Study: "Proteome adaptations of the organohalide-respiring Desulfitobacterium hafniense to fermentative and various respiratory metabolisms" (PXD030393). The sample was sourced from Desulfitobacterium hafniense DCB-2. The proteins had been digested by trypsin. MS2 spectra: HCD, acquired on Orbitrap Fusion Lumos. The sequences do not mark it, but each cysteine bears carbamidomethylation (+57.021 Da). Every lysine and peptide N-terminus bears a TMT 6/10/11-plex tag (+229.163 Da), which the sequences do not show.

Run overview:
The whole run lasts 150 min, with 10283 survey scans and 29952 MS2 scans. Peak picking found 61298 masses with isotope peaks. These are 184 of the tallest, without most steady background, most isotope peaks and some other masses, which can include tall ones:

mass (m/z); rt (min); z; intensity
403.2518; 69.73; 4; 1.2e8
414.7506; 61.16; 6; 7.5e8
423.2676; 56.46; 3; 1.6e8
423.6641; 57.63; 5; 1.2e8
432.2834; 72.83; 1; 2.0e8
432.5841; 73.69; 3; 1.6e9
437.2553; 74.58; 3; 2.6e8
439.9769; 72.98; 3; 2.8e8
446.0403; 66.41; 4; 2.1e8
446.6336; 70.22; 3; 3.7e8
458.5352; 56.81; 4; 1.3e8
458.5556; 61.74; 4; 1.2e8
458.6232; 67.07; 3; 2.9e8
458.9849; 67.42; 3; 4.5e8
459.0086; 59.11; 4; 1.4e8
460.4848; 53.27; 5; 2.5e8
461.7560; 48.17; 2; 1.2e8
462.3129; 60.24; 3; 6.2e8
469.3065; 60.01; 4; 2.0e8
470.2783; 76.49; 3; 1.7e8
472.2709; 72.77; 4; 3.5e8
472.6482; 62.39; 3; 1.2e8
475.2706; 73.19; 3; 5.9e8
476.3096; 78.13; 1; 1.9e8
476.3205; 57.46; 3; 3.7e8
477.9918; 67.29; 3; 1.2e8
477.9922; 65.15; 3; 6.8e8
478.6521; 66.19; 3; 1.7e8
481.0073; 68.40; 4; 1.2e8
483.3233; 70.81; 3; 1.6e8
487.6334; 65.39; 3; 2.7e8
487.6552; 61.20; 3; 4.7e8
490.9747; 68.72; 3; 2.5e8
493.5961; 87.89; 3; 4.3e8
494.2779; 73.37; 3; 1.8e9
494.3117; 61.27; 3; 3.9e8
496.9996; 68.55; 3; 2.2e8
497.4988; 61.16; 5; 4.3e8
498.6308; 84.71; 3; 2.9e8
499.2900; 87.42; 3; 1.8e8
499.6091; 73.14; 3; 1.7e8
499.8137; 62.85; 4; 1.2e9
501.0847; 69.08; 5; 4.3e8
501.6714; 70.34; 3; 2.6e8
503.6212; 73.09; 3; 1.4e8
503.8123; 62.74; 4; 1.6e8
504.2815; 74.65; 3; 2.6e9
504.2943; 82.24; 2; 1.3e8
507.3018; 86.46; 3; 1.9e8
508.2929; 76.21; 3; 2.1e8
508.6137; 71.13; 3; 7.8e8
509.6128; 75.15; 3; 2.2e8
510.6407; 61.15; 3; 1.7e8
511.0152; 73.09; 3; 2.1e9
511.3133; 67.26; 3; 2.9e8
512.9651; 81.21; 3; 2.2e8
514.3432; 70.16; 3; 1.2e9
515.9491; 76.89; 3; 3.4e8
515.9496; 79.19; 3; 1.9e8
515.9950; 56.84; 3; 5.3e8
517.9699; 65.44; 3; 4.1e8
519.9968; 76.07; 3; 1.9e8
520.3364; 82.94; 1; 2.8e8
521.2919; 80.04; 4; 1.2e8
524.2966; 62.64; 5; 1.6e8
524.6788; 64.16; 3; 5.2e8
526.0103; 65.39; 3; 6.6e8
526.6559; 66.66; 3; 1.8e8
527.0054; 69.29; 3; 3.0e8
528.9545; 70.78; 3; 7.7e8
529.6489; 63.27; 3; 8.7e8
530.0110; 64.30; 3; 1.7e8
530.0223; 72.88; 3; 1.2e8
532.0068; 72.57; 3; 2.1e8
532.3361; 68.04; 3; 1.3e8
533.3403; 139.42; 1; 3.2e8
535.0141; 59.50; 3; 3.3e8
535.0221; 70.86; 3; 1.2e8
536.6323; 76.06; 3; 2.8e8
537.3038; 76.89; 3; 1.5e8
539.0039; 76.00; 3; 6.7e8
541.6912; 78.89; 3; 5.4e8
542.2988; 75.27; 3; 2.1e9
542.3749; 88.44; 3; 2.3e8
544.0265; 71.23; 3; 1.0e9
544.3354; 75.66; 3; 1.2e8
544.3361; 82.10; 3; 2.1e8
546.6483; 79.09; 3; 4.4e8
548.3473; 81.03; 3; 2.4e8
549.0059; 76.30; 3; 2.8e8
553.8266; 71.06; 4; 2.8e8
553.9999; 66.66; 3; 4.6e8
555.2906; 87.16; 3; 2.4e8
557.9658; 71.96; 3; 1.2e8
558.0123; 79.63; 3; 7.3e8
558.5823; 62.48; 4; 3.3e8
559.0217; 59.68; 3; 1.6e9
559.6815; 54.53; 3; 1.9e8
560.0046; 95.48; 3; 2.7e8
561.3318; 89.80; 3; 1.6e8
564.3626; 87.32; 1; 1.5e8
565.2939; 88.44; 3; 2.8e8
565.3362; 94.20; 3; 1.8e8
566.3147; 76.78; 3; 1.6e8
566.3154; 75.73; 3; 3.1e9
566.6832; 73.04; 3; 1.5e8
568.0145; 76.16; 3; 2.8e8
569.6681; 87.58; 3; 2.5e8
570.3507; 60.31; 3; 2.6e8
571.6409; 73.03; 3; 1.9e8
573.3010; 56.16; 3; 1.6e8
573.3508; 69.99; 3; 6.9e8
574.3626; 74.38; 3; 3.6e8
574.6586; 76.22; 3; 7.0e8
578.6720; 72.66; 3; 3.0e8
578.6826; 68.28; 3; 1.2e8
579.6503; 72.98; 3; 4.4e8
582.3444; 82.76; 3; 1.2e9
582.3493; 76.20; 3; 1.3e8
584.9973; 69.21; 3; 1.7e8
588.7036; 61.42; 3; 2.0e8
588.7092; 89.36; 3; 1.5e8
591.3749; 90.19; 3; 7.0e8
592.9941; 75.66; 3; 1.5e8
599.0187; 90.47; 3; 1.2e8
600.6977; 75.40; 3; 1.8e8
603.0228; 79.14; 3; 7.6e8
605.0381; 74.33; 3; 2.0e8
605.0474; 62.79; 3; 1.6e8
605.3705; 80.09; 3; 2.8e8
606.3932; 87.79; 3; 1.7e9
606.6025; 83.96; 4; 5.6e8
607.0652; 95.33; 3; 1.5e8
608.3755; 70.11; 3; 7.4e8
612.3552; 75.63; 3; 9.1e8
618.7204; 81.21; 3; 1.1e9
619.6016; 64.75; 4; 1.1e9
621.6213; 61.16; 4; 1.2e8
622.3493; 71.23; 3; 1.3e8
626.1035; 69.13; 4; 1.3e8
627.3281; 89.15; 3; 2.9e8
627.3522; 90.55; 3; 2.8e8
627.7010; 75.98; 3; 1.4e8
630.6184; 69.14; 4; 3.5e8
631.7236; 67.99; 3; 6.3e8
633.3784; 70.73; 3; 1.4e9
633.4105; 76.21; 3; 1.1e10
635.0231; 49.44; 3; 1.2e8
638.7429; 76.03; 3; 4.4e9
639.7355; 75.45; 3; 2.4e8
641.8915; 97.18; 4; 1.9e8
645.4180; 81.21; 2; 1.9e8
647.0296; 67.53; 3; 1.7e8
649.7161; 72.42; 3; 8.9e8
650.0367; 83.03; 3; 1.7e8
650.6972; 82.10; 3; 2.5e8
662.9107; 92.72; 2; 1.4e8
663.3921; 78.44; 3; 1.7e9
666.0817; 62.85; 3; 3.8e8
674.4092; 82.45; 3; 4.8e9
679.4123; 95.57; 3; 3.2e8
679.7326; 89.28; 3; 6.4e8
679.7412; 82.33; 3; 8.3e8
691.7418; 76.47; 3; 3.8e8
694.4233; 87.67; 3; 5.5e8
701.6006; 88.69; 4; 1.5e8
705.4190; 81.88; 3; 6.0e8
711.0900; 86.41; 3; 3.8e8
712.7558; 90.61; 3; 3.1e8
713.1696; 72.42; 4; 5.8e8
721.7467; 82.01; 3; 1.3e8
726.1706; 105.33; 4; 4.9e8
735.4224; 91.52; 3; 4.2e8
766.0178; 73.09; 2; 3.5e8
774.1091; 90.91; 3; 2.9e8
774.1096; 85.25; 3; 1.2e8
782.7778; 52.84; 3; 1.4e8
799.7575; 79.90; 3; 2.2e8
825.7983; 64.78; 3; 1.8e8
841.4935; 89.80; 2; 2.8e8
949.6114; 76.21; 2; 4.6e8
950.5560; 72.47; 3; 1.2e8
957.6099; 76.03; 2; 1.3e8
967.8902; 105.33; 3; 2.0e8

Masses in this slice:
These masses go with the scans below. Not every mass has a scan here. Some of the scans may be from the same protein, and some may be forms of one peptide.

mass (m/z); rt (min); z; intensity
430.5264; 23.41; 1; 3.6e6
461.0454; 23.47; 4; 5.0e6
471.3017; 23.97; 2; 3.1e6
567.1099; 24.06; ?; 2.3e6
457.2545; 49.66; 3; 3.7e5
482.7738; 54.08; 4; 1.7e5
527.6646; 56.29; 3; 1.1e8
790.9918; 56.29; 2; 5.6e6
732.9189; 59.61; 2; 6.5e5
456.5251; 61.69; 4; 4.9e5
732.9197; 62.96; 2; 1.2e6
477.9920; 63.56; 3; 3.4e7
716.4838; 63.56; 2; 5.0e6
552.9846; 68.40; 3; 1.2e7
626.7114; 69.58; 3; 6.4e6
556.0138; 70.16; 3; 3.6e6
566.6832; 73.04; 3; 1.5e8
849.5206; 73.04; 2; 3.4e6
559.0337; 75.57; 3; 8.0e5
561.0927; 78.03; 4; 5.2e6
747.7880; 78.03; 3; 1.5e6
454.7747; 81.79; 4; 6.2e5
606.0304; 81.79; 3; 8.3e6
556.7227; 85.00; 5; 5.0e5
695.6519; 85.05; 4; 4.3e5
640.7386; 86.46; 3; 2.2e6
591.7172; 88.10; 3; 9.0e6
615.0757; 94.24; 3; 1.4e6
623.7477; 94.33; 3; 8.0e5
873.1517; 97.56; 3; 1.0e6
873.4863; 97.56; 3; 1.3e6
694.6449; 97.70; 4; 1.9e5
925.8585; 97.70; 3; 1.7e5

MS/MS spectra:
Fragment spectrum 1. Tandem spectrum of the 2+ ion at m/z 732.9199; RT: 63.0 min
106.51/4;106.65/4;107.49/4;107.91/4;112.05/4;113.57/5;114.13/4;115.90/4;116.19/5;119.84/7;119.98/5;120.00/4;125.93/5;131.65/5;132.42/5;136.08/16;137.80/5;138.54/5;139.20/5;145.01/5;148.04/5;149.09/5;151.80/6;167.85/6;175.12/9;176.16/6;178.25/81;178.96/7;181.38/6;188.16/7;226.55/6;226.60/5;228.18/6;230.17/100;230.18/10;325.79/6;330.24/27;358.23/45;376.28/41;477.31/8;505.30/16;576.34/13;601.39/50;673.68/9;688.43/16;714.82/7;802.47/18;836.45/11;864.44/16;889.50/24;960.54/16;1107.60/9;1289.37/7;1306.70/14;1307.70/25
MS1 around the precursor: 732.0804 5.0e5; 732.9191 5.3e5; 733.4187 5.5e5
Peaks accounted for:
376.28	y1+ +K
601.39	y3+ +PQ
688.43	y4+ +S
802.47	y6+ +GG
889.50	y7+ +S
960.54	y8+ +A
1107.60	y9+ +F
358.23	b1+ +Q
505.30	b2+ +F
576.34	b3+ +A
864.44	b7+
330.24	a1+
477.31	a2+
836.45	a7+
230.17	tag ion
Likeliest peptide: QFASGGSPQK (confidence 0.99)

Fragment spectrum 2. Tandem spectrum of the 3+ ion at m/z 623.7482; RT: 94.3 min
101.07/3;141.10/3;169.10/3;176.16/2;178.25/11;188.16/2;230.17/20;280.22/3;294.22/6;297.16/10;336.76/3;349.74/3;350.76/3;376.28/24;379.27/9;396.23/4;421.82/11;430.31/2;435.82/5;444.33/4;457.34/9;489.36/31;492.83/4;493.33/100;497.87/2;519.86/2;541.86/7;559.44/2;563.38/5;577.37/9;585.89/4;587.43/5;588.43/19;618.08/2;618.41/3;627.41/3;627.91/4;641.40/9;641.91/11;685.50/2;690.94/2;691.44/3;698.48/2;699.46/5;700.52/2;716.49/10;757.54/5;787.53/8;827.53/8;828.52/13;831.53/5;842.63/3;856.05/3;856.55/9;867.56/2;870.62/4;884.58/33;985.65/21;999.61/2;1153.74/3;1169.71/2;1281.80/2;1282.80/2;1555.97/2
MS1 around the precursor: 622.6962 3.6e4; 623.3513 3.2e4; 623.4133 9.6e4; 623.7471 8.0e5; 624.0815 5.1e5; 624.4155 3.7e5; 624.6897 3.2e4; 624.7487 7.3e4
Peaks accounted for:
376.28	y1+ +K
489.36	y2+ +L
588.43	y3+ +V
716.49	y4+ +Q
787.53	y5+ +A
884.58	y6+ +P
999.61	y7+ +D
1169.71	y9+ +GL
1282.80	y10+ +L
641.91	y10++
587.43	b1+ +K
294.22	b1++
700.52	b2+ +L
350.76	b2++
757.54	b3+ +G
379.27	b3++
870.62	b4+ +L
435.82	b4++
985.65	b5+ +D
493.33	b5++
541.86	b6++ +P
1153.74	b7+ +A
577.37	b7++
1281.80	b8+ +Q
641.40	b8++
690.94	b9++ +V
698.48	y4-H2O+
699.46	y4-NH3+
867.56	y6-NH3+
559.44	a1+
842.63	a4+
618.08	precursor-NH3+++
141.10	internal PA-CO
169.10	internal PA
297.16	internal PAQ
396.23	internal PAQV
101.07	Imm-Q
230.17	tag ion
618.41	precursor-NH3+++ 13C
Likeliest peptide: KLGLDPAQVLK (confidence 0.99)

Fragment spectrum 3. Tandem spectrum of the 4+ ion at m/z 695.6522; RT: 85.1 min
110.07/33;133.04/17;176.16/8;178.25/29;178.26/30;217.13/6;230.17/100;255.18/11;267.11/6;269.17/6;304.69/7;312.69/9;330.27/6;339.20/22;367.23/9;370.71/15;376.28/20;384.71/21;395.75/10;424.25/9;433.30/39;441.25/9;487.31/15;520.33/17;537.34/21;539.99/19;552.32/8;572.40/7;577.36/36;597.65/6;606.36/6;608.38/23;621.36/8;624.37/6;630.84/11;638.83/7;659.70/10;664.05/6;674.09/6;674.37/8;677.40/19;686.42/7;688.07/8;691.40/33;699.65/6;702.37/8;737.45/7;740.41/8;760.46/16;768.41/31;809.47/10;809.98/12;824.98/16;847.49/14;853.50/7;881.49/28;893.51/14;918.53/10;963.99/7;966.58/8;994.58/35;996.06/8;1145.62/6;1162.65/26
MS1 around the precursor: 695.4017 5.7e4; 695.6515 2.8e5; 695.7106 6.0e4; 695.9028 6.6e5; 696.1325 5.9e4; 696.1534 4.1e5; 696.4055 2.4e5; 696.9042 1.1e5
Peaks accounted for:
376.28	y1+ +K
433.30	y2+ +G
520.33	y3+ +S
577.36	y4+ +G
691.40	y5+ +N
847.49	y7+ +GV
918.53	y8+ +A
1162.65	y10+ +PF
760.46	y11++ +K
824.98	y12++ +E
893.51	y13++ +H
367.23	b1+ +H
424.25	b2+ +G
537.34	b3+ +L
269.17	b3++
608.38	b4+ +A
304.69	b4++
768.41	b5+ +C
384.71	b5++
881.49	b6+ +L
441.25	b6++
994.58	b7+ +L
630.84	b9++ +HE
809.47	b10++ +K
539.99	b10+++
621.36	b12+++ +PF
664.05	b14+++ +AG
674.37	y5-NH3+
1145.62	y10-NH3+
740.41	a5+
853.50	a6+
966.58	a7+
267.11	internal HE
487.31	internal EK
606.36	internal HEK-H2O
624.37	internal HEK
737.45	internal LHEK
110.07	Imm-H
133.04	Imm-C(cam)
230.17	tag ion
809.98	b10++ 13C
Likeliest peptide: HGLACLLHEKPFAGVNGSGK (confidence 0.99)

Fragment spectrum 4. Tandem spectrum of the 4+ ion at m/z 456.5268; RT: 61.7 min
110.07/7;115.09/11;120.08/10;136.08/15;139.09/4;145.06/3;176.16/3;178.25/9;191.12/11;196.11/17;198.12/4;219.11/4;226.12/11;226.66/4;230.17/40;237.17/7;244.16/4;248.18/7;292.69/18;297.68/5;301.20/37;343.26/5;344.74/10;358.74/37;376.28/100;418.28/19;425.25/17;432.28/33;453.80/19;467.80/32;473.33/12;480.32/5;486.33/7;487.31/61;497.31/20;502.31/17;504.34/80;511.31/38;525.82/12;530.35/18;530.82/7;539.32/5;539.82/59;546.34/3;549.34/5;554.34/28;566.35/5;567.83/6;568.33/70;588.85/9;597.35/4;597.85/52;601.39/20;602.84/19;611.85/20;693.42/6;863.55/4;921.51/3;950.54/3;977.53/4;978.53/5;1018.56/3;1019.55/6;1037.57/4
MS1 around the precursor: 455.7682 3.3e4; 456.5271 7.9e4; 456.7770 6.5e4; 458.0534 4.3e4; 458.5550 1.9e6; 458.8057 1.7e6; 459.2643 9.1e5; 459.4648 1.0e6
Compared with scan 1, this peptide measures about 358.25 Da heavier. The peaks in common include scan 1's y1+ and y3+. Moved by the same mass: that scan's b2+ to 863.55 (b3+ here).
Peaks accounted for:
376.28	y1+ +K
504.34	y2+ +Q
601.39	y3+ +P
301.20	y3++
358.74	b2++ +KQ(deam)
863.55	b3+ +F
432.28	b3++
467.80	b4++ +A
511.31	b5++ +S
539.82	b6++ +G
568.33	b7++ +G
611.85	b8++ +S
486.33	y2-H2O+
487.31	y2-NH3+
244.16	y2-NH3++
292.69	y3-NH3++
502.31	b5-H2O++
530.82	b6-H2O++
602.84	b8-H2O++
145.06	internal SG
191.12	internal FA-CO
198.12	internal PQ-CO
219.11	internal FA
226.12	internal PQ
120.08	Imm-F
230.17	tag ion
Likeliest peptide: KQ(deam)FASGGSPQK (confidence 0.99)

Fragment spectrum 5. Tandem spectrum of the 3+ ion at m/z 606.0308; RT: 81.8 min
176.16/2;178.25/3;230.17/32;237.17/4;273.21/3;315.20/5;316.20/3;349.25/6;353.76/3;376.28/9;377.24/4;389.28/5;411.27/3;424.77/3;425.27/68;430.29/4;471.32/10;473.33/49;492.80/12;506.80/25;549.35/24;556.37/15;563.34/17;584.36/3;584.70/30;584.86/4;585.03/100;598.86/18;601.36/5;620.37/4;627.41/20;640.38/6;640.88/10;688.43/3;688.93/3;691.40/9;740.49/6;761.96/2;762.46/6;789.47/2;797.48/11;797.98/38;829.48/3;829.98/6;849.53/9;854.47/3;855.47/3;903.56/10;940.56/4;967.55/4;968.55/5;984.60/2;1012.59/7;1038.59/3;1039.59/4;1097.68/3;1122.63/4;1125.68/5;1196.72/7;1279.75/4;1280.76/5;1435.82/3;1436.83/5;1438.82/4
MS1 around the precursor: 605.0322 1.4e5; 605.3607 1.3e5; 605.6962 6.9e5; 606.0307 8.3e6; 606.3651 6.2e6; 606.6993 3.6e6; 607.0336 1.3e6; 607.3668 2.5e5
Peaks accounted for:
376.28	y1+ +K
473.33	y2+ +P
237.17	y2++
620.37	y3+ +M(ox)
691.40	y4+ +A
967.55	y6+ +YI
377.24	b1+ +F
849.53	b3+ +KD
425.27	b3++
1012.59	b4+ +Y
506.80	b4++
1125.68	b5+ +I
563.34	b5++
1196.72	b6+ +A
598.86	b6++
556.37	y3-CH4SO+
627.41	y4-CH4SO+
740.49	y5-CH4SO+
903.56	y6-CH4SO+
1279.75	b7-CH4SO+
349.25	a1+
984.60	a4+
1097.68	a5+
584.70	precursor-CH4SO+++
230.17	tag ion
968.55	y6+ 13C
1280.76	b7-CH4SO+ 13C
Likeliest peptide: FKDYIAM(ox)PK (confidence 0.99)

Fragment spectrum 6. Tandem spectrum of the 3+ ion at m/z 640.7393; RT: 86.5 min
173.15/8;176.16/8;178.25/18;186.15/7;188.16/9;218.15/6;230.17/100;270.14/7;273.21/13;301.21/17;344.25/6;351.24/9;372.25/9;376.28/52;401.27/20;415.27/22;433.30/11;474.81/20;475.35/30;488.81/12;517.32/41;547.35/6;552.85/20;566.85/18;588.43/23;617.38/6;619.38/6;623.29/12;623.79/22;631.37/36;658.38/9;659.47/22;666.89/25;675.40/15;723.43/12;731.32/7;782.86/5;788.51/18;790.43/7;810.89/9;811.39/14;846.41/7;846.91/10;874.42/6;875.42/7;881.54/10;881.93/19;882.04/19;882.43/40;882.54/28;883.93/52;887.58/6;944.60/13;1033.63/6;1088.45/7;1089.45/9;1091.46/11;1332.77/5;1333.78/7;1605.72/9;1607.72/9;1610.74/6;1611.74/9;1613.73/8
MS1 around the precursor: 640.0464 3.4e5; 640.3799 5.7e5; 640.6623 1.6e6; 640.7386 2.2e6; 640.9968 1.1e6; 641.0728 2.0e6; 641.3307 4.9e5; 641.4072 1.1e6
Peaks accounted for:
376.28	y1+ +K
475.35	y2+ +V
588.43	y3+ +L
659.47	y4+ +A
788.51	y5+ +E
887.58	y6+ +V
944.60	y7+ +G
1333.78	y10+ +NQF
351.24	b2++ +KN
415.27	b3++ +Q
488.81	b4++ +F
1033.63	b5+ +G
517.32	b5++
566.85	b6++ +V
631.37	b7++ +E
1332.77	b8+ +A
666.89	b8++
723.43	b9++ +L
658.38	b8-NH3++
230.17	tag ion
Likeliest peptide: KNQFGVEALVK (confidence 0.99)

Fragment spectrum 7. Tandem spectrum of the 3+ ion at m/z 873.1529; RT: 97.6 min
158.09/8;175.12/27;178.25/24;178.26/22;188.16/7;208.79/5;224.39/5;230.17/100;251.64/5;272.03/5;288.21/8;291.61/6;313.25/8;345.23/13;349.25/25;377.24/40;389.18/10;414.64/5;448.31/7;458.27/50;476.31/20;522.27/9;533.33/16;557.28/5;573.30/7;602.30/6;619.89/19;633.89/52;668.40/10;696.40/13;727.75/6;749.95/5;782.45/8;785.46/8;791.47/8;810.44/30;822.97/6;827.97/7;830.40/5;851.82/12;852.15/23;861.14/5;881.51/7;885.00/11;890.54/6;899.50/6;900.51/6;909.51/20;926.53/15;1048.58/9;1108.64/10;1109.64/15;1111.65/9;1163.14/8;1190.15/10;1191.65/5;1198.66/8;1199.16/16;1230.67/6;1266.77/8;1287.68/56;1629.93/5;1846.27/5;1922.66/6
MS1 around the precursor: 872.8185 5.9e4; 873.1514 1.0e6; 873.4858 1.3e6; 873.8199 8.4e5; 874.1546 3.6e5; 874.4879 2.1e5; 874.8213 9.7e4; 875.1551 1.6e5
Peaks accounted for:
175.12	y1+ +R
288.21	y2+ +L
522.27	y4+ +SM(ox)
377.24	b1+ +F
476.31	b2+ +V
533.33	b3+ +G
696.40	b4+ +Y
810.44	b5+ +N
909.51	b6+ +V
1266.77	b7+ +K
633.89	b7++
827.97	b10++ +PYQ
885.00	b11++ +N
1048.58	b14++ +VID
158.09	y1-NH3+
458.27	y4-CH4SO+
573.30	y5-CH4SO+
785.46	y7-CH4SO+
899.50	y8-CH4SO+
1287.68	y11-CH4SO+
349.25	a1+
448.31	a2+
668.40	a4+
782.45	a5+
881.51	a6+
851.82	precursor-CH4SO+++
389.18	internal PYQ
602.30	internal PYQNV
230.17	tag ion
852.15	precursor-CH4SO+++ 13C
900.51	y8-CH4SO+ 13C
Likeliest peptide: FVGYNVKPYQNVIDSM(ox)LR (confidence 0.99)

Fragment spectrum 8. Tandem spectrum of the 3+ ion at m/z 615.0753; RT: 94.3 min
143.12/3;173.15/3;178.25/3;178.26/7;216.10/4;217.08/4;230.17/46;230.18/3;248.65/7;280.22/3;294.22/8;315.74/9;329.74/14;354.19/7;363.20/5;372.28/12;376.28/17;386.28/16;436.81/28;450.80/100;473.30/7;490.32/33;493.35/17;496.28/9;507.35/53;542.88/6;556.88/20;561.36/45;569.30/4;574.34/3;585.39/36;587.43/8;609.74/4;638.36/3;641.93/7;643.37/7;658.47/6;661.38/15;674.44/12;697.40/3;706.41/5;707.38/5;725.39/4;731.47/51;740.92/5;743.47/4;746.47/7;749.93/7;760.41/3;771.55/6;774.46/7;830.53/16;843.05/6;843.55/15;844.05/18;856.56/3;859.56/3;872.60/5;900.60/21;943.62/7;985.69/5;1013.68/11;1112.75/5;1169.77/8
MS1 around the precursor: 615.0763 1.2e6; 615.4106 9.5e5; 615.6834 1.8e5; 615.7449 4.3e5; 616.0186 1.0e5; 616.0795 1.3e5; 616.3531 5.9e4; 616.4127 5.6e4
Peaks accounted for:
376.28	y1+ +K
490.32	y2+ +N
561.36	y3+ +A
674.44	y4+ +L
731.47	y5+ +G
830.53	y6+ +V
943.62	y7+ +L
587.43	b1+ +K
294.22	b1++
658.47	b2+ +A
329.74	b2++
771.55	b3+ +L
386.28	b3++
900.60	b4+ +E
450.80	b4++
1013.68	b5+ +L
507.35	b5++
1112.75	b6+ +V
556.88	b6++
1169.77	b7+ +G
585.39	b7++
641.93	b8++ +L
473.30	y2-NH3+
872.60	a4+
985.69	a5+
230.17	tag ion
Likeliest peptide: KALELVGLANK (confidence 0.99)

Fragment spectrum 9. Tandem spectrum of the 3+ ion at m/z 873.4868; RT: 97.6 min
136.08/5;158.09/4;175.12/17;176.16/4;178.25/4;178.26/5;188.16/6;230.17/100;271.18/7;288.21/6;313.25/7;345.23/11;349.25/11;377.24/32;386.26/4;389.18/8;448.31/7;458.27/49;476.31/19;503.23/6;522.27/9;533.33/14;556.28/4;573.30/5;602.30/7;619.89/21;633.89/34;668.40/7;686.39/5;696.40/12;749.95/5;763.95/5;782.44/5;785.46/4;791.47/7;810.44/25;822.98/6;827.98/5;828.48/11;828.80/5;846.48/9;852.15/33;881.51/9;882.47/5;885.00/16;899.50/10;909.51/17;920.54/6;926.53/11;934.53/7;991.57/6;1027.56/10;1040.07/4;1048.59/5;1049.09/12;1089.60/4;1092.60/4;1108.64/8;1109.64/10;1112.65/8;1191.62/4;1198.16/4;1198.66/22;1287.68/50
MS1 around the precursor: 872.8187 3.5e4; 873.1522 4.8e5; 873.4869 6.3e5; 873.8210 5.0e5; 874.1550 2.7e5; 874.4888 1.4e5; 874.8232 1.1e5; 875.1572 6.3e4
Peaks accounted for:
175.12	y1+ +R
288.21	y2+ +L
522.27	y4+ +SM(ox)
377.24	b1+ +F
476.31	b2+ +V
533.33	b3+ +G
696.40	b4+ +Y
810.44	b5+ +N
909.51	b6+ +V
633.89	b7++ +K
763.95	b9++ +PY
827.98	b10++ +Q
885.00	b11++ +N
934.53	b12++ +V
1048.59	b14++ +ID
158.09	y1-NH3+
271.18	y2-NH3+
458.27	y4-CH4SO+
573.30	y5-CH4SO+
686.39	y6-CH4SO+
785.46	y7-CH4SO+
899.50	y8-CH4SO+
1027.56	y9-CH4SO+
1287.68	y11-CH4SO+
1040.07	b14-NH3++
349.25	a1+
448.31	a2+
668.40	a4+
782.44	a5+
881.51	a6+
389.18	internal PYQ
503.23	internal PYQN
602.30	internal PYQNV
136.08	Imm-Y
230.17	tag ion
828.48	b10++ 13C
1049.09	b14++ 13C
Likeliest peptide: FVGYNVKPYQNVIDSM(ox)LR via the M+1 peak (confidence 0.99)

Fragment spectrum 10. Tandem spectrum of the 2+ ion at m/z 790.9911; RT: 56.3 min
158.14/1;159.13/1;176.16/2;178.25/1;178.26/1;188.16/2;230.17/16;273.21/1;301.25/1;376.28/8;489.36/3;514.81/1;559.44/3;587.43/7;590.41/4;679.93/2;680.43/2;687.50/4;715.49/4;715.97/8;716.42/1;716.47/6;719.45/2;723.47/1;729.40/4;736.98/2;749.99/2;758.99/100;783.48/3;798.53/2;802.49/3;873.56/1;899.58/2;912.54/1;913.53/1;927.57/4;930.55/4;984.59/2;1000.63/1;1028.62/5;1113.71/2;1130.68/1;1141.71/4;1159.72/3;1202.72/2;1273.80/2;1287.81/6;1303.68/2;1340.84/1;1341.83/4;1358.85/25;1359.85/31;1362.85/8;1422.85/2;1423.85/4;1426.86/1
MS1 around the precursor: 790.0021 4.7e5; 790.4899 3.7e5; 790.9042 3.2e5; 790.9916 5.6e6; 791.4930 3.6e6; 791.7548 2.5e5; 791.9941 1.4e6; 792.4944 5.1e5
Peaks accounted for:
376.28	y1+ +K
489.36	y2+ +I
590.41	y3+ +T
719.45	y4+ +E
587.43	b1+ +K
715.49	b2+ +Q
802.49	y5-CH4SO+
930.55	y6-CH4SO+
798.53	b3-CH4SO+
927.57	b4-CH4SO+
1028.62	b5-CH4SO+
1141.71	b6-CH4SO+
559.44	a1+
687.50	a2+
758.99	precursor-CH4SO++
230.17	tag ion
Likeliest peptide: KQM(ox)ETIK (confidence 0.90)

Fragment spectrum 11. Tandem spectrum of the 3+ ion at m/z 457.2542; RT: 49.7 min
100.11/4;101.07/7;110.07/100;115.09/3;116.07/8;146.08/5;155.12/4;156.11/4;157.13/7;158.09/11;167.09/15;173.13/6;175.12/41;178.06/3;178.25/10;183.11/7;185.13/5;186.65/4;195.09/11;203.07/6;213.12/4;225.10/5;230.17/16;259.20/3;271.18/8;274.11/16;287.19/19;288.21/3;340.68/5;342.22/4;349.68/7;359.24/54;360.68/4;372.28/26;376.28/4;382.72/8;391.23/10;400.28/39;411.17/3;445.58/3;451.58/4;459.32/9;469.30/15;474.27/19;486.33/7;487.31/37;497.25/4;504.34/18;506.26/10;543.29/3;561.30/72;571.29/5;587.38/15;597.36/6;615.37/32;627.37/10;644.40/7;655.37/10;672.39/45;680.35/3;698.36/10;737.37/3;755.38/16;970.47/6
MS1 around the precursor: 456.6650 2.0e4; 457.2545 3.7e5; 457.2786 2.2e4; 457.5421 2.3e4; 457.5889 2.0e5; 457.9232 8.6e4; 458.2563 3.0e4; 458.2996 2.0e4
Peaks accounted for:
175.12	y1+ +R
288.21	y2+ +L
359.24	y3+ +A
474.27	y4+ +D
561.30	y5+ +S
698.36	y6+ +H
349.68	y6++
755.38	y7+ +G
970.47	y9+ +SQ
287.19	b1+ +G
400.28	b2+ +I
487.31	b3+ +S
615.37	b4+ +Q
672.39	b5+ +G
506.26	b8++ +HSD
158.09	y1-NH3+
271.18	y2-NH3+
342.22	y3-NH3+
543.29	y5-H2O+
680.35	y6-H2O+
340.68	y6-H2O++
737.37	y7-H2O+
469.30	b3-H2O+
597.36	b4-H2O+
655.37	b5-NH3+
497.25	b8-H2O++
259.20	a1+
372.28	a2+
459.32	a3+
587.38	a4+
644.40	a5+
157.13	internal AL-CO
167.09	internal GH-CO
185.13	internal AL
195.09	internal GH
203.07	internal SD
225.10	internal HS
274.11	internal SDA
411.17	internal HSDA
101.07	Imm-Q
110.07	Imm-H
230.17	tag ion
Likeliest peptide: GISQGHSDALR (confidence 0.99)

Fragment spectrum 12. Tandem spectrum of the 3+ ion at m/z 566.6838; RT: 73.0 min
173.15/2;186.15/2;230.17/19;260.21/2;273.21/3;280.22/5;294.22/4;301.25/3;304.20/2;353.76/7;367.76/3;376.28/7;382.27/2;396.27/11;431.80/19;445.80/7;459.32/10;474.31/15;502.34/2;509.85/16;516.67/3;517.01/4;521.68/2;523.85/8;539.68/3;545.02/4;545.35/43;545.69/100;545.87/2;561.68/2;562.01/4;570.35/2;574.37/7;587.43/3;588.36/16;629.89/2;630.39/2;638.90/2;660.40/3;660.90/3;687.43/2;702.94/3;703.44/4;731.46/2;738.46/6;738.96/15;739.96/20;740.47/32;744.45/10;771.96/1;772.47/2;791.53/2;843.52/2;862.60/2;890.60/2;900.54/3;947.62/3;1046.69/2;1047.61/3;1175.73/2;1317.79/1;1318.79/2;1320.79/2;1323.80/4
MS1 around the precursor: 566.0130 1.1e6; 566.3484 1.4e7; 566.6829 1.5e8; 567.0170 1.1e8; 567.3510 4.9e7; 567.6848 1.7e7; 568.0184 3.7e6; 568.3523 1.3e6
Peaks accounted for:
376.28	y1+ +K
587.43	b1+ +K
294.22	b1++
367.76	b2++ +F
791.53	b3+ +G
396.27	b3++
890.60	b4+ +V
445.80	b4++
947.62	b5+ +G
474.31	b5++
1046.69	b6+ +V
523.85	b6++
1175.73	b7+ +E
588.36	b7++
459.32	y2-CH4SO+
687.43	y4-CH4SO+
744.45	y5-CH4SO+
843.52	y6-CH4SO+
900.54	y7-CH4SO+
1047.61	y8-CH4SO+
862.60	a4+
545.35	precursor-CH4SO+++
230.17	tag ion
Likeliest peptide: KFGVGVEM(ox)K (confidence 0.99)

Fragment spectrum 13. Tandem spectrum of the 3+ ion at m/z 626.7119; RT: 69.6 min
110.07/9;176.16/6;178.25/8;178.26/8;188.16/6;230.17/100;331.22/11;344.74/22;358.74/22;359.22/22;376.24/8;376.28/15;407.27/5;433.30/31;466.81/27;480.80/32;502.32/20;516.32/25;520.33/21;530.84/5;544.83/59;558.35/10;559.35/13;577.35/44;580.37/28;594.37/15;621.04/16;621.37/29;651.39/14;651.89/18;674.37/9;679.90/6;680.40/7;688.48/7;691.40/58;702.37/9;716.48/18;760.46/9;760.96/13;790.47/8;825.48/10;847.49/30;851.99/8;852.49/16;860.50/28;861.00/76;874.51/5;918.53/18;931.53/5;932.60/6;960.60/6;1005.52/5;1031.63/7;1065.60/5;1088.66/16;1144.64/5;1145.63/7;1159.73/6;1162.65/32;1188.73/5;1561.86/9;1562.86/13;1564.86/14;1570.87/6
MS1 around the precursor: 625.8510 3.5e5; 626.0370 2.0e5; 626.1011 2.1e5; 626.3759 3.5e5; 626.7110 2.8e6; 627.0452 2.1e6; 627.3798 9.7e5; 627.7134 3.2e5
Compared with scan 3, the neutral mass is about 901.47 Da lighter. The peaks in common include scan 3's y2+, y3+, y4+, y5+, y7+, y8+, y10+ and y11++. Shifted by that mass, divided by the ion's charge: scan 3's b10++ to 358.74 (b2++ here).
Peaks accounted for:
376.28	y1+ +K
433.30	y2+ +G
520.33	y3+ +S
577.35	y4+ +G
691.40	y5+ +N
790.47	y6+ +V
847.49	y7+ +G
918.53	y8+ +A
1065.60	y9+ +F
1162.65	y10+ +P
760.46	y11++ +K
359.22	b1+ +E
716.48	b2+ +K
358.74	b2++
407.27	b3++ +P
960.60	b4+ +F
480.80	b4++
1031.63	b5+ +A
516.32	b5++
1088.66	b6+ +G
544.83	b6++
594.37	b7++ +V
651.39	b8++ +N
679.90	b9++ +G
502.32	y3-H2O+
559.35	y4-H2O+
674.37	y5-NH3+
1144.64	y10-H2O+
331.22	a1+
688.48	a2+
932.60	a4+
621.04	precursor-NH3+++
230.17	tag ion
621.37	precursor-NH3+++ 13C
651.89	b8++ 13C
680.40	b9++ 13C
760.96	y11++ 13C
1145.63	y10-H2O+ 13C
Likeliest peptide: EKPFAGVNGSGK (confidence 0.99)

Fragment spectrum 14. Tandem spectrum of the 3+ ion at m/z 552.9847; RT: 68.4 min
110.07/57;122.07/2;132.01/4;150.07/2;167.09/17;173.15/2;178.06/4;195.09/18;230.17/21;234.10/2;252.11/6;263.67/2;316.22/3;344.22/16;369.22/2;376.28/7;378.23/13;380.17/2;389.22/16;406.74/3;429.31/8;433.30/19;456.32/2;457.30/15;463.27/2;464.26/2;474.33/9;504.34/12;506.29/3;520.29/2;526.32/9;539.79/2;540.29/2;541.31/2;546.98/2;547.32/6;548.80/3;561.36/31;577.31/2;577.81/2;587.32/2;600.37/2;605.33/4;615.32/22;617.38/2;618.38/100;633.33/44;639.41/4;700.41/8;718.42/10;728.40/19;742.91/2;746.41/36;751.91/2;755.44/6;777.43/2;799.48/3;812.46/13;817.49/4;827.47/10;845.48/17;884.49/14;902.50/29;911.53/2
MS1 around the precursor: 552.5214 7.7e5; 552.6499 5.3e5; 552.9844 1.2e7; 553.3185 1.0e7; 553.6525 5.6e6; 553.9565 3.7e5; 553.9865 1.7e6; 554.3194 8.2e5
Peaks accounted for: no assignments
Likeliest peptide: unknown

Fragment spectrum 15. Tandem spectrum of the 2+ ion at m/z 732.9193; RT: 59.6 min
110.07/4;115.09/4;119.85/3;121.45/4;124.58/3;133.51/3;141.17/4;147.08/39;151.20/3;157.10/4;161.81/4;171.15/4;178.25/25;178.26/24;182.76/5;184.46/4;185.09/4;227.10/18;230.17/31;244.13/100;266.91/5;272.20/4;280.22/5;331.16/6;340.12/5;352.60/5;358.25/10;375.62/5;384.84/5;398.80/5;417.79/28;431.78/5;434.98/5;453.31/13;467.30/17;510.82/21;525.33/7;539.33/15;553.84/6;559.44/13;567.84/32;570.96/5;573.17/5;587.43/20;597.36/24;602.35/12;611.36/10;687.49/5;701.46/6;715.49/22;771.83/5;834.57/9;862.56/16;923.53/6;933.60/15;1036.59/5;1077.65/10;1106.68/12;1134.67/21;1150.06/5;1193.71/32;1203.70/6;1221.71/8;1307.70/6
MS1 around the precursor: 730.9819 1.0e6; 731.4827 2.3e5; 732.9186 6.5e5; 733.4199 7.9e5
Peaks accounted for:
147.08	y1+ +Q
244.13	y2+ +P
331.16	y3+ +S
587.43	b1+ +K
715.49	b2+ +Q
862.56	b3+ +F
933.60	b4+ +A
510.82	b5++ +S
1077.65	b6+ +G
539.33	b6++
1134.67	b7+ +G
567.84	b7++
1221.71	b8+ +S
611.36	b8++
227.10	y2-NH3+
1203.70	b8-H2O+
602.35	b8-H2O++
559.44	a1+
687.49	a2+
834.57	a3+
1106.68	a7+
1193.71	a8+
157.10	internal SP-CO
185.09	internal SP
230.17	tag ion
Likeliest peptide: KQFASGGSPQ (confidence 0.99)

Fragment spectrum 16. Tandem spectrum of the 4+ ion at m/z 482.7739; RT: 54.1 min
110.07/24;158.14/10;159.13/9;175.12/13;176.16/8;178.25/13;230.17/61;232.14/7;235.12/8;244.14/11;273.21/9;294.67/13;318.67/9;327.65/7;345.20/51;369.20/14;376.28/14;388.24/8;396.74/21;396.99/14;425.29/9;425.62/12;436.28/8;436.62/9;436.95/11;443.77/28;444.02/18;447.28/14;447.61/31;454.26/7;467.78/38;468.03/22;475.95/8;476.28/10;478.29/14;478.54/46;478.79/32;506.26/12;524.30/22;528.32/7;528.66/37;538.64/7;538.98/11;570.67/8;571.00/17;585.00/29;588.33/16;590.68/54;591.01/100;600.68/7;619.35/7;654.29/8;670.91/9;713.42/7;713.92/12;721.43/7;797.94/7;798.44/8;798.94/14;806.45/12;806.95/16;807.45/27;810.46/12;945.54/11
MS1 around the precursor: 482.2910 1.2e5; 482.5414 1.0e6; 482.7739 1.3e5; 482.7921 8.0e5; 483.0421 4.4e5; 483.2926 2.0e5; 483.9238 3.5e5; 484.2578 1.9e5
Peaks accounted for:
175.12	y1+ +R
232.14	y2+ +G
369.20	y3+ +H
506.26	y4+ +H
619.35	y5+ +I
945.54	y9+
345.20	b1+ +D
318.67	b4++ +HPG
454.26	a2+
110.07	Imm-H
230.17	tag ion
Likeliest peptide: DHPGLPHGGLVIHHGR (confidence 0.90)

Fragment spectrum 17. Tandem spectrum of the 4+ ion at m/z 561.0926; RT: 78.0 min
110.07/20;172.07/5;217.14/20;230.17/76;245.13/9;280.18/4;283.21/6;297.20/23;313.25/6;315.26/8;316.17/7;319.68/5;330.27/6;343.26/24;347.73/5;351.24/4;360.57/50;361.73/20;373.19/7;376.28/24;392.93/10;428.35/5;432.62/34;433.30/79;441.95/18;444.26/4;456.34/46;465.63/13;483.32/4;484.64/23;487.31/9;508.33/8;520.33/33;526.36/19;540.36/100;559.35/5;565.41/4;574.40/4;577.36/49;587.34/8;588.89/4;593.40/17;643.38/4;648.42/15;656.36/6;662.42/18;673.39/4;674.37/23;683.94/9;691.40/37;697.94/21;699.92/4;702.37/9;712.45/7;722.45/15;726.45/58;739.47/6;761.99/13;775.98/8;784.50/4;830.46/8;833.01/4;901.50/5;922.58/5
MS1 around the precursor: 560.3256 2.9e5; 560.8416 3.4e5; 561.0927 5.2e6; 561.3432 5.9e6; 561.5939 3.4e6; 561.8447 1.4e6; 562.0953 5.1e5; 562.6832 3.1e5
Relative to scan 13, this peptide measures about 363.23 Da heavier. The peaks in common include scan 13's y1+, y2+, y3+, y4+ and y5+. Shifted by that mass, divided by the ion's charge: that scan's b1+ to 722.45 (b4+ here), b2++ to 540.36 (b5++ here), b3++ to 588.89 (b6++ here), b4++ to 662.42 (b7++ here), b5++ to 697.94 (b8++ here).
Peaks accounted for:
376.28	y1+ +K
433.30	y2+ +G
520.33	y3+ +S
577.36	y4+ +G
691.40	y5+ +N
343.26	b1+ +L
456.34	b2+ +L
593.40	b3+ +H
297.20	b3++
722.45	b4+ +E
361.73	b4++
540.36	b5++ +K
360.57	b5+++
588.89	b6++ +P
392.93	b6+++
662.42	b7++ +F
441.95	b7+++
697.94	b8++ +A
465.63	b8+++
726.45	b9++ +G
484.64	b9+++
775.98	b10++ +V
833.01	b11++ +N
559.35	y4-H2O+
280.18	y4-H2O++
673.39	y5-H2O+
674.37	y5-NH3+
830.46	y7-NH3+
901.50	y8-NH3+
315.26	a1+
428.35	a2+
565.41	a3+
172.07	internal NG
217.14	internal PF-CO
245.13	internal PF
316.17	internal PFA
373.19	internal PFAG
487.31	internal EK
110.07	Imm-H
230.17	tag ion
Likeliest peptide: LLHEKPFAGVNGSGK (confidence 0.99)

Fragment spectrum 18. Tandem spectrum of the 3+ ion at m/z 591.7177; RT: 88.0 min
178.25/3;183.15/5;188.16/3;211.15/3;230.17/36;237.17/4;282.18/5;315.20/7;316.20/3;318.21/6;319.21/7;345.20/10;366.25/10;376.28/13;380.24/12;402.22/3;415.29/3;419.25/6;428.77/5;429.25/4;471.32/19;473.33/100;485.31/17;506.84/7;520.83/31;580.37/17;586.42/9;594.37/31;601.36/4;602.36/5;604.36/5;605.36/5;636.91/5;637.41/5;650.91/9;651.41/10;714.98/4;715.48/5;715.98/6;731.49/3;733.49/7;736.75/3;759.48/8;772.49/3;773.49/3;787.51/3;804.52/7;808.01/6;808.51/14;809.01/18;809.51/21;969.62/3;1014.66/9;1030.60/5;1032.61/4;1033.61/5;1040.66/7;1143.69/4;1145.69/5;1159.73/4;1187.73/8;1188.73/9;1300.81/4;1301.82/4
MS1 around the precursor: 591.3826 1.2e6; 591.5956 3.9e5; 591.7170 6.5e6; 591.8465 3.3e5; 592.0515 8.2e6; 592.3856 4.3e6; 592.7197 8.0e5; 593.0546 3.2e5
Peaks accounted for:
376.28	y1+ +K
473.33	y2+ +P
237.17	y2++
586.42	y3+ +I
733.49	y4+ +F
804.52	y5+ +A
1014.66	y7+ +PI
714.98	y9++ +GK
345.20	b1+ +D
402.22	b2+ +G
759.48	b3+ +K
380.24	b3++
428.77	b4++ +P
969.62	b5+ +I
485.31	b5++
1040.66	b6+ +A
520.83	b6++
1187.73	b7+ +F
594.37	b7++
1300.81	b8+ +I
650.91	b8++
715.48	y4-H2O+
731.49	a3+
1159.73	a7+
183.15	internal PI-CO
211.15	internal PI
282.18	internal PIA
415.29	internal GK
429.25	internal PIAF
230.17	tag ion
651.41	b8++ 13C
1188.73	b7+ 13C
1301.82	b8+ 13C
Likeliest peptide: DGKPIAFIPK (confidence 0.99)

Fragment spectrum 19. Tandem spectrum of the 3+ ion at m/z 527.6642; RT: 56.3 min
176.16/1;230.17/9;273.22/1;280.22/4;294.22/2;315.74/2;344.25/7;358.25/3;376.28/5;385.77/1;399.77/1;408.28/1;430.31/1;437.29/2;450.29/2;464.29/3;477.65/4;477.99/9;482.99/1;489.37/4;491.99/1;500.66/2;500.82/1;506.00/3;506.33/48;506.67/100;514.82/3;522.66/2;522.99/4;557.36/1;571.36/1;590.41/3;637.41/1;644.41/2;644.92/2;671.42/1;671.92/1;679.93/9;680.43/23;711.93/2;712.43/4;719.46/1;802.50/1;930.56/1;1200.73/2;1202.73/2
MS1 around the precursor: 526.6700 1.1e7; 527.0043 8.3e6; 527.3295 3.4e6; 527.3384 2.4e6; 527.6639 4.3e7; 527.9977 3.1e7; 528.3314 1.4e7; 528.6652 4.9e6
The same neutral mass as scan 10, in a different charge state and at about the same time. Shared peaks include scan 10's y1+, y2+, y3+ and y4+.
Peaks accounted for:
376.28	y1+ +K
489.37	y2+ +I
590.41	y3+ +T
719.46	y4+ +E
294.22	b1++ +K
358.25	b2++ +Q
802.50	y5-CH4SO+
930.56	y6-CH4SO+
506.33	precursor-CH4SO+++
230.17	tag ion
Likeliest peptide: KQM(ox)ETIK (confidence 0.90)

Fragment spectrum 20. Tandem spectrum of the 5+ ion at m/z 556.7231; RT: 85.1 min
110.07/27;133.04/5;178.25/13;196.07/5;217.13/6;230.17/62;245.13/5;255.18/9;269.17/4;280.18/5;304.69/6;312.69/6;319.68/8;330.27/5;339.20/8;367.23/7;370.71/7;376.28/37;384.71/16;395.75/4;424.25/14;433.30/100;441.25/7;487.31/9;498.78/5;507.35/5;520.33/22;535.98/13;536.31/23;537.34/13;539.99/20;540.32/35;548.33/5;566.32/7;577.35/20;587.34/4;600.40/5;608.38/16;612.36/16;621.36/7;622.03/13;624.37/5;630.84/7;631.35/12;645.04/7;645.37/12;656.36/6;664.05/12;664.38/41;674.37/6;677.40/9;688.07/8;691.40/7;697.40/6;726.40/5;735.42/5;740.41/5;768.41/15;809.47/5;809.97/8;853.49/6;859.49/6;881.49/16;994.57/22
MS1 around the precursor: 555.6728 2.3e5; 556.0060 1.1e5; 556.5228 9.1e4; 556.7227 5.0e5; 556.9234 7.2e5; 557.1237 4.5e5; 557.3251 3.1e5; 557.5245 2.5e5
Same neutral mass as scan 3, in a different charge state and at about the same time. The peaks in common include scan 3's b10+++, b12+++, b14+++, y1+, y2+, y3+, y4+ and y5+.
Peaks accounted for:
376.28	y1+ +K
433.30	y2+ +G
520.33	y3+ +S
577.35	y4+ +G
691.40	y5+ +N
367.23	b1+ +H
424.25	b2+ +G
537.34	b3+ +L
269.17	b3++
608.38	b4+ +A
304.69	b4++
768.41	b5+ +C
384.71	b5++
881.49	b6+ +L
441.25	b6++
994.57	b7+ +L
566.32	b8++ +H
630.84	b9++ +E
809.47	b10++ +K
539.99	b10+++
621.36	b12+++ +PF
645.04	b13+++ +A
664.05	b14+++ +G
280.18	y4-H2O++
674.37	y5-NH3+
740.41	a5+
853.49	a6+
217.13	internal PF-CO
245.13	internal PF
487.31	internal EK
624.37	internal HEK
110.07	Imm-H
133.04	Imm-C(cam)
230.17	tag ion
540.32	b10+++ 13C
645.37	b13+++ 13C
809.97	b10++ 13C
Likeliest peptide: HGLACLLHEKPFAGVNGSGK (confidence 0.99)

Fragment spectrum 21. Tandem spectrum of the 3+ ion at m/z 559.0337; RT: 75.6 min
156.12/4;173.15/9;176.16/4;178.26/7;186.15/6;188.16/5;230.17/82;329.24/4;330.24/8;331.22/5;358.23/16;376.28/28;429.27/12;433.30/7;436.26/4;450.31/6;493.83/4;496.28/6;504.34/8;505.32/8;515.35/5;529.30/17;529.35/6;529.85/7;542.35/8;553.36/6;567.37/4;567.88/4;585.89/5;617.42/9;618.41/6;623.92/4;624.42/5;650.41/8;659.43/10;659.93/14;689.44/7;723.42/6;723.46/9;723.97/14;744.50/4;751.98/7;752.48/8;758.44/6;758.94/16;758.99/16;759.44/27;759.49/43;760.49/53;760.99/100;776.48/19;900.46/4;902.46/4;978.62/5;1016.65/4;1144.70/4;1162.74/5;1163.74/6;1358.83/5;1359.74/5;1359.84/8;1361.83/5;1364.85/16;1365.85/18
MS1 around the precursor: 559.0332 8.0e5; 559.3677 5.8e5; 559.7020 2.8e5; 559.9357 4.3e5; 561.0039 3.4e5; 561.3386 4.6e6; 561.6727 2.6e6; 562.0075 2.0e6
Peaks accounted for:
376.28	y1+ +K
505.32	y2+ +E
618.41	y3+ +L
689.44	y4+ +A
776.48	y5+ +S
567.37	y6++ +K
623.92	y7++ +L
659.43	y8++ +A
358.23	b1+ +Q
429.27	b2+ +A
542.35	b3+ +L
450.31	b4++ +K
493.83	b5++ +S
529.35	b6++ +A
585.89	b7++ +L
650.41	b8++ +E
330.24	a1+
553.36	precursor-NH3+++
230.17	tag ion
529.85	b6++ 13C
567.88	y6++ 13C
624.42	y7++ 13C
659.93	y8++ 13C
Likeliest peptide: QALKSALEK (confidence 0.99)

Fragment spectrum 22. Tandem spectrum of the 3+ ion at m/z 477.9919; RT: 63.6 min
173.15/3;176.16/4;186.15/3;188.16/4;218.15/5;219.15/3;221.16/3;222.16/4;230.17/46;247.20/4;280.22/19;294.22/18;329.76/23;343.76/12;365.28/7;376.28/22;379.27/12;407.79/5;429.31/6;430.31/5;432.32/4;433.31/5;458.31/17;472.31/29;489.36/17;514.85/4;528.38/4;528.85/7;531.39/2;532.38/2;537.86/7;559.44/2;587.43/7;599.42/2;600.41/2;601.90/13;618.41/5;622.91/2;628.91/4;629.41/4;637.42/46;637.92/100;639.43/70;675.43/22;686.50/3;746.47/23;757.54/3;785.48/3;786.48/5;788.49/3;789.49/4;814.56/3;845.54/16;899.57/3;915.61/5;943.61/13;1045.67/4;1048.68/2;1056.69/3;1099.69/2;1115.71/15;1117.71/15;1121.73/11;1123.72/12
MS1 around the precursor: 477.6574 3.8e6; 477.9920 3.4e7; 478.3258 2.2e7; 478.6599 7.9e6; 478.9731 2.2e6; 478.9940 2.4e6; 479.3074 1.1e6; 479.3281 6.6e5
Peaks accounted for:
376.28	y1+ +K
489.36	y2+ +I
618.41	y3+ +E
675.43	y4+ +G
746.47	y5+ +A
845.54	y6+ +V
587.43	b1+ +K
294.22	b1++
686.50	b2+ +V
343.76	b2++
757.54	b3+ +A
379.27	b3++
814.56	b4+ +G
407.79	b4++
943.61	b5+ +E
472.31	b5++
1056.69	b6+ +I
528.85	b6++
559.44	a1+
915.61	a5+
230.17	tag ion
Likeliest peptide: KVAGEIK (confidence 0.99)

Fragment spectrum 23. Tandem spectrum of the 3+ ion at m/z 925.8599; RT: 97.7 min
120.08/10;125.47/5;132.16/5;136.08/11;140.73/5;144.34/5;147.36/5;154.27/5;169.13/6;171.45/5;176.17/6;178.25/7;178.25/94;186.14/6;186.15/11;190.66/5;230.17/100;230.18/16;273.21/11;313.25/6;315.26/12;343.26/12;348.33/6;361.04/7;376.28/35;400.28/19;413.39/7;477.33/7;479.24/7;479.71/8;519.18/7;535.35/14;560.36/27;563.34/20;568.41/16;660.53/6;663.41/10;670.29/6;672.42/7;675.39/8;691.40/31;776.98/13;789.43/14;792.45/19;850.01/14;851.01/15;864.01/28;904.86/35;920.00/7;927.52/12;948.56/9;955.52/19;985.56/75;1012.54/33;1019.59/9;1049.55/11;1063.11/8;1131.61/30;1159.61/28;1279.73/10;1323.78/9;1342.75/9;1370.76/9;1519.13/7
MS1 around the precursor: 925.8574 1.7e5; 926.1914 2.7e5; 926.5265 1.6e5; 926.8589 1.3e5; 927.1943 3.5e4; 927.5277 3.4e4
Peaks accounted for:
376.28	y1+ +K
477.33	y2+ +T
1049.55	y7+
343.26	b1+ +L
400.28	b2+ +G
563.34	b3+ +Y
691.40	b4+ +Q
792.45	b5+ +T
955.52	b6+ +Y
1012.54	b7+ +G
1159.61	b8+ +F
864.01	b11++ +PLK
560.36	y3-CH4SO+
675.39	y4-CH4SO+
789.43	y5-CH4SO+
985.56	y7-CH4SO+
315.26	a1+
535.35	a3+
663.41	a4+
927.52	a6+
1131.61	a8+
568.41	internal PLK
120.08	Imm-F
136.08	Imm-Y
230.17	tag ion
Likeliest peptide: LGYQTYGFPLKPVNDM(ox)TK (confidence 0.99)

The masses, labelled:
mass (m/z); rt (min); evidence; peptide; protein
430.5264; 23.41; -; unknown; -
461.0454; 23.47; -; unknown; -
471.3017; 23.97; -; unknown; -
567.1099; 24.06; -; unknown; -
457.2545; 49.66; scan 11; GISQGHSDALR; Meso-diaminopimelate D-dehydrogenase (B8FZH2)
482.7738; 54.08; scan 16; DHPGLPHGGLVIHHGR; Meso-diaminopimelate D-dehydrogenase (B8FZH2)
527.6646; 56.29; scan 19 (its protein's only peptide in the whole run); KQM(ox)ETIK; Periplasmic solute binding protein (B8FY06) (rests on one peptide)
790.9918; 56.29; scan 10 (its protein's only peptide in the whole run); KQM(ox)ETIK; Periplasmic solute binding protein (B8FY06) (rests on one peptide)
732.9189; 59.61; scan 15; KQFASGGSPQ; rpsL
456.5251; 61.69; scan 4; KQ(deam)FASGGSPQK; rpsL
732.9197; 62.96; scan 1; QFASGGSPQK; rpsL
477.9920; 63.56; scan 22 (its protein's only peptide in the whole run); KVAGEIK; 3-oxoacyl-[acyl-carrier-protein] synthase 2 (B8FRS0) (rests on one peptide)
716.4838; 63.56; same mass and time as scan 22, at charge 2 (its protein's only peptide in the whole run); KVAGEIK; 3-oxoacyl-[acyl-carrier-protein] synthase 2 (B8FRS0) (rests on one peptide)
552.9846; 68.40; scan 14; unknown; -
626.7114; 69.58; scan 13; EKPFAGVNGSGK; Glutamine synthetase catalytic region (B8G265)
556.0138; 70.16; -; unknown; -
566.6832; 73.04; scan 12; KFGVGVEM(ox)K; Elongation factor G (B8FYS2)
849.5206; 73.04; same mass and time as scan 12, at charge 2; KFGVGVEM(ox)K; Elongation factor G (B8FYS2)
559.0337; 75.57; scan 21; QALKSALEK; Elongation factor G (B8FYS2)
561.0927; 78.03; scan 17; LLHEKPFAGVNGSGK; Glutamine synthetase catalytic region (B8G265)
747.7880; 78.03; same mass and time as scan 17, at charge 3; LLHEKPFAGVNGSGK; Glutamine synthetase catalytic region (B8G265)
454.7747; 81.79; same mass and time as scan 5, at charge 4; FKDYIAM(ox)PK; GTP diphosphokinase (B8FQT9)
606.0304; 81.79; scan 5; FKDYIAM(ox)PK; GTP diphosphokinase (B8FQT9)
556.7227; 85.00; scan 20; HGLACLLHEKPFAGVNGSGK; Glutamine synthetase catalytic region (B8G265)
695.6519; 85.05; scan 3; HGLACLLHEKPFAGVNGSGK; Glutamine synthetase catalytic region (B8G265)
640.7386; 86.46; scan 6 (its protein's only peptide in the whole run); KNQFGVEALVK; ABC transporter related (B8FSU6) (rests on one peptide)
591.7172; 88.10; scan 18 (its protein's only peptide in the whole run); DGKPIAFIPK; CRISPR-associated protein Cas5 (B8FSG3) (rests on one peptide)
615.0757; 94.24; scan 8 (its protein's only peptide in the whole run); KALELVGLANK; ftsE (rests on one peptide)
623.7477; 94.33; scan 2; KLGLDPAQVLK; GTP diphosphokinase (B8FQT9)
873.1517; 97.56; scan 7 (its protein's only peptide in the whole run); FVGYNVKPYQNVIDSM(ox)LR; Glycosyl transferase family 2 (B8FTV3) (rests on one peptide)
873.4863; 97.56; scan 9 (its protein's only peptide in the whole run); FVGYNVKPYQNVIDSM(ox)LR via the M+1 peak; Glycosyl transferase family 2 (B8FTV3) (rests on one peptide)
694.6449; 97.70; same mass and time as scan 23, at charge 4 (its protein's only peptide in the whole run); LGYQTYGFPLKPVNDM(ox)TK; NADH:flavin oxidoreductase/NADH oxidase (B8FPP1) (rests on one peptide)
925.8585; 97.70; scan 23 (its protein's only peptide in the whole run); LGYQTYGFPLKPVNDM(ox)TK; NADH:flavin oxidoreductase/NADH oxidase (B8FPP1) (rests on one peptide)

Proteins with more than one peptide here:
- Scans 1, 4 and 15: 3 peptides of Small ribosomal subunit protein uS12 (rpsL, B8G1W1). These scans cover residues 34-44 of its 140 residues.
- Scans 2 and 5: 2 peptides of GTP diphosphokinase (Dhaf_3609, B8FQT9). These scans cover residues 289-297 and 496-506 of its 726 residues.
- Scans 3, 13, 17 and 20: 3 peptides of Glutamine synthetase catalytic region (Dhaf_1327, B8G265). These scans cover residues 300-319 of its 697 residues.
- Scans 11 and 16: 2 peptides of Meso-diaminopimelate D-dehydrogenase (Dhaf_0187, B8FZH2). These scans cover residues 152-162 and 244-259 of its 329 residues.
- Scans 12 and 21: 2 peptides of Elongation factor G (Dhaf_2972, B8FYS2). These scans cover residues 242-250 and 446-454 of its 673 residues.